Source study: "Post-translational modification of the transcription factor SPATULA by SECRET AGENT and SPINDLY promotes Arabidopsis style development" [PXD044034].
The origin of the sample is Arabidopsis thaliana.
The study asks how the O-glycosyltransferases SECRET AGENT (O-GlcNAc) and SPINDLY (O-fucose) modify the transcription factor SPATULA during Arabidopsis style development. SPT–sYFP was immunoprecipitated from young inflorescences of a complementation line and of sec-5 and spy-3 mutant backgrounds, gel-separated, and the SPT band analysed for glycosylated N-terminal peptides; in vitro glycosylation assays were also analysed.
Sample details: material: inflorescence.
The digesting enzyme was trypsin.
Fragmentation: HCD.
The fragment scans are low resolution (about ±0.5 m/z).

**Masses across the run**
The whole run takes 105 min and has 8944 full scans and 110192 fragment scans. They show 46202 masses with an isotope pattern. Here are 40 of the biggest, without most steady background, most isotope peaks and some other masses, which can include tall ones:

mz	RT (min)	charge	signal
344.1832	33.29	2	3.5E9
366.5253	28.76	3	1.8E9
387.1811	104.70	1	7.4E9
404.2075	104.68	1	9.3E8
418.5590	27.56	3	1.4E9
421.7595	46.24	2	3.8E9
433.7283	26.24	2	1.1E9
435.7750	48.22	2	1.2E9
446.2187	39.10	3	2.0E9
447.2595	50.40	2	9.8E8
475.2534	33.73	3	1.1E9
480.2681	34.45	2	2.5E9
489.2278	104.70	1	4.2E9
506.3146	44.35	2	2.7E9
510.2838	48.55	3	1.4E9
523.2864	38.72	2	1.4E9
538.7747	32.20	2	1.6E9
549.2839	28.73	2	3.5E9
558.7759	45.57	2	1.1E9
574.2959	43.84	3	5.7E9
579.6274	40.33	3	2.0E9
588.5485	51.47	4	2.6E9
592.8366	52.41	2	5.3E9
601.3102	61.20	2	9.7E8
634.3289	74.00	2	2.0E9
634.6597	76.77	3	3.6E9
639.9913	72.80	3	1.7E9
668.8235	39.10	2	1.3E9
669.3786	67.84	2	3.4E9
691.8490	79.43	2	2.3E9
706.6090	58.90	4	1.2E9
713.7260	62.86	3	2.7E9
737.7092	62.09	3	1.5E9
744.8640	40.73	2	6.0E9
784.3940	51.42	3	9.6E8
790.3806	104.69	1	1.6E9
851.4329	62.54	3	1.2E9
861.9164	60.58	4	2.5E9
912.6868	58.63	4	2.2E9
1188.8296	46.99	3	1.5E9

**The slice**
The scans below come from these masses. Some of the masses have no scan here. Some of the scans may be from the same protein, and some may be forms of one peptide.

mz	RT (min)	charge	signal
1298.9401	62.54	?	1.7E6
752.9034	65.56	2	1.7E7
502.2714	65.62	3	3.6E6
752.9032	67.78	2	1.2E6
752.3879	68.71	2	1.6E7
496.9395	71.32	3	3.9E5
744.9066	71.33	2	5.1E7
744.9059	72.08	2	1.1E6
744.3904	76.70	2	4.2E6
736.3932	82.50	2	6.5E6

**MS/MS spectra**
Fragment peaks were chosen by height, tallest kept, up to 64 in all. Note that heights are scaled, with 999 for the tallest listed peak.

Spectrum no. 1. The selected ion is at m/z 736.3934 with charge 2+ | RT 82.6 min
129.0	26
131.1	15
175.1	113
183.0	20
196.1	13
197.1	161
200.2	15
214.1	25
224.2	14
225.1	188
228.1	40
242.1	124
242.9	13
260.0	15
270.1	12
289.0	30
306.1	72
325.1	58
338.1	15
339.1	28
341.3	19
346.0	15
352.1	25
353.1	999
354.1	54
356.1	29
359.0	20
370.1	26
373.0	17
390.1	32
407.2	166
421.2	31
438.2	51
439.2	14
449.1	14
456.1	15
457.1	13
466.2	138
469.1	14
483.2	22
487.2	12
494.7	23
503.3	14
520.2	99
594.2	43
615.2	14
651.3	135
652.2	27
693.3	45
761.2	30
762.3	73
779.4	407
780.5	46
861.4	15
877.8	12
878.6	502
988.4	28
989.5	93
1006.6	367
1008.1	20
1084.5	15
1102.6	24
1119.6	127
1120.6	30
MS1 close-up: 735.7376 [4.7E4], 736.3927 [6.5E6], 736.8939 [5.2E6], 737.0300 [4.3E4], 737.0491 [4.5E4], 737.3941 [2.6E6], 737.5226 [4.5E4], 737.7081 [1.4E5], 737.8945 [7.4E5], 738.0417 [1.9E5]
Peptide: [Gln->pyro-Glu]-QLQLQVQMLTMR
How sure: 99%
Assigned peaks: 353.1 b3, 878.6 y7, 779.4 y6, 1006.6 y8, 225.1 b2, 407.2 y3, 197.1 a2, 466.2 b4, 651.3 y5, 1119.6 y9, 175.1 y1, 520.2 y4, 989.5 y8-NH3, 762.3 y6-NH3, 306.1 y2, 325.1 a3, 354.1 b3 iso1, 438.2 a4, 780.5 y6 iso1, 693.3 b6, 594.2 b5, 289.0 y2-NH3, 1120.6 y9 iso1, 988.4 y8-H2O, 652.2 y5 iso1, 1102.6 y9-NH3, 494.7 y8-H2O++

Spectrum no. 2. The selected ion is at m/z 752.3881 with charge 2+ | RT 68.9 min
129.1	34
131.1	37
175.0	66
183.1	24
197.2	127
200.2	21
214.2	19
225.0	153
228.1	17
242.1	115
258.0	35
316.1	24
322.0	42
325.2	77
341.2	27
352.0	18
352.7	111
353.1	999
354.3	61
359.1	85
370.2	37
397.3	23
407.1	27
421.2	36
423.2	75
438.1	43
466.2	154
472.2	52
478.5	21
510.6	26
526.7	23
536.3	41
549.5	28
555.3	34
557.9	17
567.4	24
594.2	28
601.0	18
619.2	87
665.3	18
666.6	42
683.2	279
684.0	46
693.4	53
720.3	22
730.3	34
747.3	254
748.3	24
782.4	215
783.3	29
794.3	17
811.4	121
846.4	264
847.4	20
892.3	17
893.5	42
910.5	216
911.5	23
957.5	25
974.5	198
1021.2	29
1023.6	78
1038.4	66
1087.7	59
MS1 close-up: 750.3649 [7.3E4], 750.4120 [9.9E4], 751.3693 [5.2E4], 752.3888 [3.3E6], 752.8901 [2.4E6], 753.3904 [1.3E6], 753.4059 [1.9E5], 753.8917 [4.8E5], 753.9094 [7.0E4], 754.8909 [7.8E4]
Against scan 1, the neutral mass is about 31.99 Da heavier. Shared peaks include scan 1's b2, b3, b4, b5, b6 and y1. Moved by the same mass: scan 1's y5 to 683.2, y6 to 811.4, y7 to 910.5, y8 to 1038.4.
Peptide: [Gln->pyro-Glu]-QLQLQVQM[Oxidation]LTM[Oxidation]R
How sure: 99%
Assigned peaks: 353.1 b3, 683.2 y5, 910.5 y7, 466.2 b4, 225.0 b2, 197.2 a2, 811.4 y6, 325.2 a3, 423.2 y3, 175.0 y1, 1038.4 y8, 354.3 b3 iso1, 693.4 b6, 684.0 y5 iso1, 893.5 y7-NH3, 322.0 y2, 536.3 y4, 594.2 b5, 911.5 y7 iso1, 794.3 y6-NH3

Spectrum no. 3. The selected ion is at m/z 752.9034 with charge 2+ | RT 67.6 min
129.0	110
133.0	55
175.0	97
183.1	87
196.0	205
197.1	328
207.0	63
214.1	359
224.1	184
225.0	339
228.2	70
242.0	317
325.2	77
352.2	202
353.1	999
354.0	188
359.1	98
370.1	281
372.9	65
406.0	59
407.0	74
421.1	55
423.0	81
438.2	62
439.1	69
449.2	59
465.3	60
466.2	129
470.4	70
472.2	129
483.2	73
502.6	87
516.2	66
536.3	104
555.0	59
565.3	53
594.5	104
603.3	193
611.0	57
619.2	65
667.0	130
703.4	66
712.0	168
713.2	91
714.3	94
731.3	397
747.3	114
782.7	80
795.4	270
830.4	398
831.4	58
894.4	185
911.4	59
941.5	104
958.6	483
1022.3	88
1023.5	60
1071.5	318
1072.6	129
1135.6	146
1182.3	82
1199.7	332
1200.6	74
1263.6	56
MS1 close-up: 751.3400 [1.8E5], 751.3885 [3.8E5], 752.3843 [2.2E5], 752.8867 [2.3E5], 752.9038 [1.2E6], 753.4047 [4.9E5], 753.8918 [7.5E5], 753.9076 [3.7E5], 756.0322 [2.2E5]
Compared with scan 2, this peptide measures about 1.03 Da heavier. The peaks in common include scan 2's y1, y3 and y4.
Peptide: QLQLQVQMLTM[Oxidation]R
How sure: 95%
Assigned peaks: 353.1 b3-NH3, 214.1 a2, 225.0 b2-NH3, 242.0 b2, 370.1 b3, 795.4 y6, 352.2 b3-H2O, 354.0 b3-NH3 iso1, 894.4 y7, 224.1 b2-H2O, 1135.6 y9, 466.2 b4-NH3, 536.3 y4, 175.0 y1, 502.6 y8-H2O++, 423.0 y3, 483.2 b4, 465.3 b4-H2O, 1263.6 y10

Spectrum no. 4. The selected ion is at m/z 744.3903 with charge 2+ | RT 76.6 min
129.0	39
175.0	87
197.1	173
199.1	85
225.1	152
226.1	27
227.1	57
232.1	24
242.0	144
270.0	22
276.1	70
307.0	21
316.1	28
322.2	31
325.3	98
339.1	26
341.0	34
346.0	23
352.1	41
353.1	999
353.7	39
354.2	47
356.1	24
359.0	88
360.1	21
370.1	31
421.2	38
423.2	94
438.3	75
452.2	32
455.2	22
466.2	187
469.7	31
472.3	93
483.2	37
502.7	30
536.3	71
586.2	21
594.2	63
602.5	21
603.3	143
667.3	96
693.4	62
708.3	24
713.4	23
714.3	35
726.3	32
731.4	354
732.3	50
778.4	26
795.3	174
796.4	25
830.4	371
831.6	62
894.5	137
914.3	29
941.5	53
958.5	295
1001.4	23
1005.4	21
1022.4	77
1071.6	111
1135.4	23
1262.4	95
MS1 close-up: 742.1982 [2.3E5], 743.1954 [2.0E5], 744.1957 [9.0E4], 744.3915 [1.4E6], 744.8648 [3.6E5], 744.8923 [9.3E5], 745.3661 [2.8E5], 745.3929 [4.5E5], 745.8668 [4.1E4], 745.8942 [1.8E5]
Compared with scan 2, the neutral mass is about 16.00 Da lighter. Recurring here: scan 2's b3, b4, b5, b6, y1, y2, y3 and y4. Moved by the same mass: that scan's y5 to 667.3, y6 to 795.3, y7 to 894.5, y8 to 1022.4.
Peptide: [Gln->pyro-Glu]-QLQLQVQMLTM[Oxidation]R
How sure: 99%
Assigned peaks: 353.1 b3, 466.2 b4, 795.3 y6, 197.1 a2, 225.1 b2, 894.5 y7, 325.3 a3, 667.3 y5, 423.2 y3, 175.0 y1, 1022.4 y8, 438.3 a4, 536.3 y4, 594.2 b5, 693.4 b6, 322.2 y2, 778.4 y6-NH3, 796.4 y6 iso1, 1135.4 y9, 1005.4 y8-NH3

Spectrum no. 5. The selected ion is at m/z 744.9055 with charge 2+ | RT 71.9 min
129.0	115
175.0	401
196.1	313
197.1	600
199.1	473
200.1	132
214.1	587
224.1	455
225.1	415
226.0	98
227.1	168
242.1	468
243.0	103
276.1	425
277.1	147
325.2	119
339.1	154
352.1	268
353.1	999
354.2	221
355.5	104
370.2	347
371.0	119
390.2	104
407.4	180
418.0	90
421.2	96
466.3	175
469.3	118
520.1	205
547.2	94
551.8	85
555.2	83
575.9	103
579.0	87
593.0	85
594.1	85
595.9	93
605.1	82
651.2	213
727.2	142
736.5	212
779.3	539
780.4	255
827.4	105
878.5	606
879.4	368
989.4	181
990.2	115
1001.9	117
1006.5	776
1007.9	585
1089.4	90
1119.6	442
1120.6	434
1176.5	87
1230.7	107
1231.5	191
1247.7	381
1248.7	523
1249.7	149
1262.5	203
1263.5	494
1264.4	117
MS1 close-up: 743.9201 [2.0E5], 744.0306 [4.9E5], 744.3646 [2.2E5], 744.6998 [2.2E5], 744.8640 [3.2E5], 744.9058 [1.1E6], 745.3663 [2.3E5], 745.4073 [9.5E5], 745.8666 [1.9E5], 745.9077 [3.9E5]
Relative to scan 3, this peptide measures about 16.00 Da lighter. Recurring here: that scan's b2, b3 and y1. Shifted by that mass: that scan's y4 to 520.1, y6 to 779.3, y7 to 878.5, y9 to 1119.6, y10 to 1247.7.
Peptide: QLQLQVQMLTMR
How sure: 99%
Assigned peaks: 353.1 b3-NH3, 1006.5 y8, 878.5 y7, 214.1 a2, 779.3 y6, 242.1 b2, 224.1 b2-H2O, 1119.6 y9, 175.0 y1, 1247.7 y10, 879.4 y7 iso1, 370.2 b3, 352.1 b3-H2O, 780.4 y6 iso1, 354.2 b3-NH3 iso1, 651.2 y5, 520.1 y4, 466.3 b4-NH3, 390.2 y6++ or y3-NH3

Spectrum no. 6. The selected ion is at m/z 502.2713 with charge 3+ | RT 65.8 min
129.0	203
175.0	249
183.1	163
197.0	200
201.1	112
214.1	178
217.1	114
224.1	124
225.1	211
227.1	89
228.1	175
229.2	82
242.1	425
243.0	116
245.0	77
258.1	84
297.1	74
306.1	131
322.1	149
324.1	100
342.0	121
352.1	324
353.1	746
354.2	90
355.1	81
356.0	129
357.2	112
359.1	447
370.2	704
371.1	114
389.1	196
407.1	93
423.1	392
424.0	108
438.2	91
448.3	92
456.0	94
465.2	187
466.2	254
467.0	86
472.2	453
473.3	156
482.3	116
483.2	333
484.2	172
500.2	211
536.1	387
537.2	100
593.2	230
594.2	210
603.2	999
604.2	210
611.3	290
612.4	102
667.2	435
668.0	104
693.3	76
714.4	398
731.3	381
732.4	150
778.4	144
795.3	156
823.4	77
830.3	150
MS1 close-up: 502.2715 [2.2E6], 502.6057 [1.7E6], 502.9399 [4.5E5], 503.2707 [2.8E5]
The same neutral mass as scan 3, in a different charge state, but 2 min earlier. Recurring here: scan 3's b2, b3, b4, y1, y3, y4 and y6.
Peptide: QLQLQVQMLTM[Oxidation]R
How sure: 99%
Assigned peaks: 353.1 b3-NH3, 370.2 b3, 667.2 y5, 242.1 b2, 423.1 y3, 536.1 y4, 483.2 b4, 352.1 b3-H2O, 611.3 b5, 466.2 b4-NH3, 175.0 y1, 593.2 b5-H2O, 465.2 b4-H2O, 214.1 a2, 795.3 y6, 322.1 y2, 224.1 b2-H2O, 371.1 b3 iso1, 424.0 y3 iso1, 612.4 b5 iso1, 537.2 y4 iso1, 354.2 b3-NH3 iso1, 467.0 b4-NH3 iso1, 693.3 b6-NH3

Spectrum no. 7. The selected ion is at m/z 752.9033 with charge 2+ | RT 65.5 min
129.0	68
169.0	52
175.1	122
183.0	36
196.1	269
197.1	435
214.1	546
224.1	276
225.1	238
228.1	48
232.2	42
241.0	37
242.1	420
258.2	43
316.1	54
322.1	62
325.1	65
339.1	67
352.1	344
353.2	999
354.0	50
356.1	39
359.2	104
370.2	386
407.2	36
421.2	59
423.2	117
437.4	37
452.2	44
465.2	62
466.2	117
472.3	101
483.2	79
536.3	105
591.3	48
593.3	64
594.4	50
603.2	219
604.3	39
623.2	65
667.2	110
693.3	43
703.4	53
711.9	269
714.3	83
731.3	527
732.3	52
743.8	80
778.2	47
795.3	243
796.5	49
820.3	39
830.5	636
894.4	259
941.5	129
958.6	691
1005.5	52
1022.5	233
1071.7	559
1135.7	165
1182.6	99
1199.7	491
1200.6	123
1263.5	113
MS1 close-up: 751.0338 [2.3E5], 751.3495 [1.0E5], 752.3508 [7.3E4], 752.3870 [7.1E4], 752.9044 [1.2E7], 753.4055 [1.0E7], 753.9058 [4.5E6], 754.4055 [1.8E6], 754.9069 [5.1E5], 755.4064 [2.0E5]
Same neutral mass as scan 6, at another charge and at about the same time. Recurring here: scan 6's b3, b4, y1, y2, y3, y4, y5 and y6.
Peptide: QLQLQVQMLTM[Oxidation]R
How sure: 98%
Assigned peaks: 353.2 b3-NH3, 214.1 a2, 242.1 b2, 370.2 b3, 352.1 b3-H2O, 224.1 b2-H2O, 894.4 y7, 795.3 y6, 1022.5 y8, 1135.7 y9, 941.5 a8, 175.1 y1, 423.2 y3, 466.2 b4-NH3, 1263.5 y10, 667.2 y5, 536.3 y4, 743.8 precursor-H2O++, 483.2 b4, 593.3 b5-H2O, 322.1 y2, 465.2 b4-H2O, 1005.5 y8-NH3, 354.0 b3-NH3 iso1, 796.5 y6 iso1, 778.2 y6-NH3, 693.3 b6-NH3

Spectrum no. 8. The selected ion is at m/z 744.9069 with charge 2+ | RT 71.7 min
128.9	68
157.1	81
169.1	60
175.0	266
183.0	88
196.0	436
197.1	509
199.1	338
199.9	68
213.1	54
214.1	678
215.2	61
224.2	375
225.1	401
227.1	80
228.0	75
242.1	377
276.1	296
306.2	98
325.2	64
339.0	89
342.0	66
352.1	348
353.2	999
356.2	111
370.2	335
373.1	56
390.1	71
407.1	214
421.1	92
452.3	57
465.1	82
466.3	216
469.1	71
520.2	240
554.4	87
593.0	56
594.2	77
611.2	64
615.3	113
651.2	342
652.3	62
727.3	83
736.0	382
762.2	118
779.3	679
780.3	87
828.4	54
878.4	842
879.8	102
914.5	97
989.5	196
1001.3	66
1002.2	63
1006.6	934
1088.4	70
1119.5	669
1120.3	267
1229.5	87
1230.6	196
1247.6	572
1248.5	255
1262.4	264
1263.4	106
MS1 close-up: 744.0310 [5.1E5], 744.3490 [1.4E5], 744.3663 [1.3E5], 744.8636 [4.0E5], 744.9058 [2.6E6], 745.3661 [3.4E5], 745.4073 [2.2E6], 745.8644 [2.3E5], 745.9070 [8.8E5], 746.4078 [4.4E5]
Same precursor as scan 5 and at about the same time. The peaks in common include scan 5's b3, y1, y4, y5, y6, y7, y9 and y10.
Peptide: QLQLQVQMLTMR
How sure: 99%
Assigned peaks: 353.2 b3-NH3, 878.4 y7, 779.3 y6, 214.1 a2, 1119.5 y9, 1247.6 y10, 225.1 b2-NH3, 736.0 precursor-H2O++, 242.1 b2, 352.1 b3-H2O, 651.2 y5, 370.2 b3, 1120.3 y9 iso1, 175.0 y1, 1248.5 y10 iso1, 520.2 y4, 407.1 y3, 989.5 y8-NH3, 1230.6 y10-NH3, 762.2 y6-NH3, 615.3 y10-H2O++, 306.2 y2, 1229.5 y10-H2O, 780.3 y6 iso1, 465.1 b4-H2O, 157.1 y1-H2O, 594.2 b5-NH3, 342.0 a3, 611.2 b5, 652.3 y5 iso1

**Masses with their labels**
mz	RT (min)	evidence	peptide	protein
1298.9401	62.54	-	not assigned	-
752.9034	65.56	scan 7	QLQLQVQMLTM[Oxidation]R	SPT
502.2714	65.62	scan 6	QLQLQVQMLTM[Oxidation]R	SPT
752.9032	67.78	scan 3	QLQLQVQMLTM[Oxidation]R	SPT
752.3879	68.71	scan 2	[Gln->pyro-Glu]-QLQLQVQM[Oxidation]LTM[Oxidation]R	SPT
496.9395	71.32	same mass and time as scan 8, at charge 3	QLQLQVQMLTMR	SPT
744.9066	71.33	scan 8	QLQLQVQMLTMR	SPT
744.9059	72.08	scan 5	QLQLQVQMLTMR	SPT
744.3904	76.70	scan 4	[Gln->pyro-Glu]-QLQLQVQMLTM[Oxidation]R	SPT
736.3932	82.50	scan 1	[Gln->pyro-Glu]-QLQLQVQMLTMR	SPT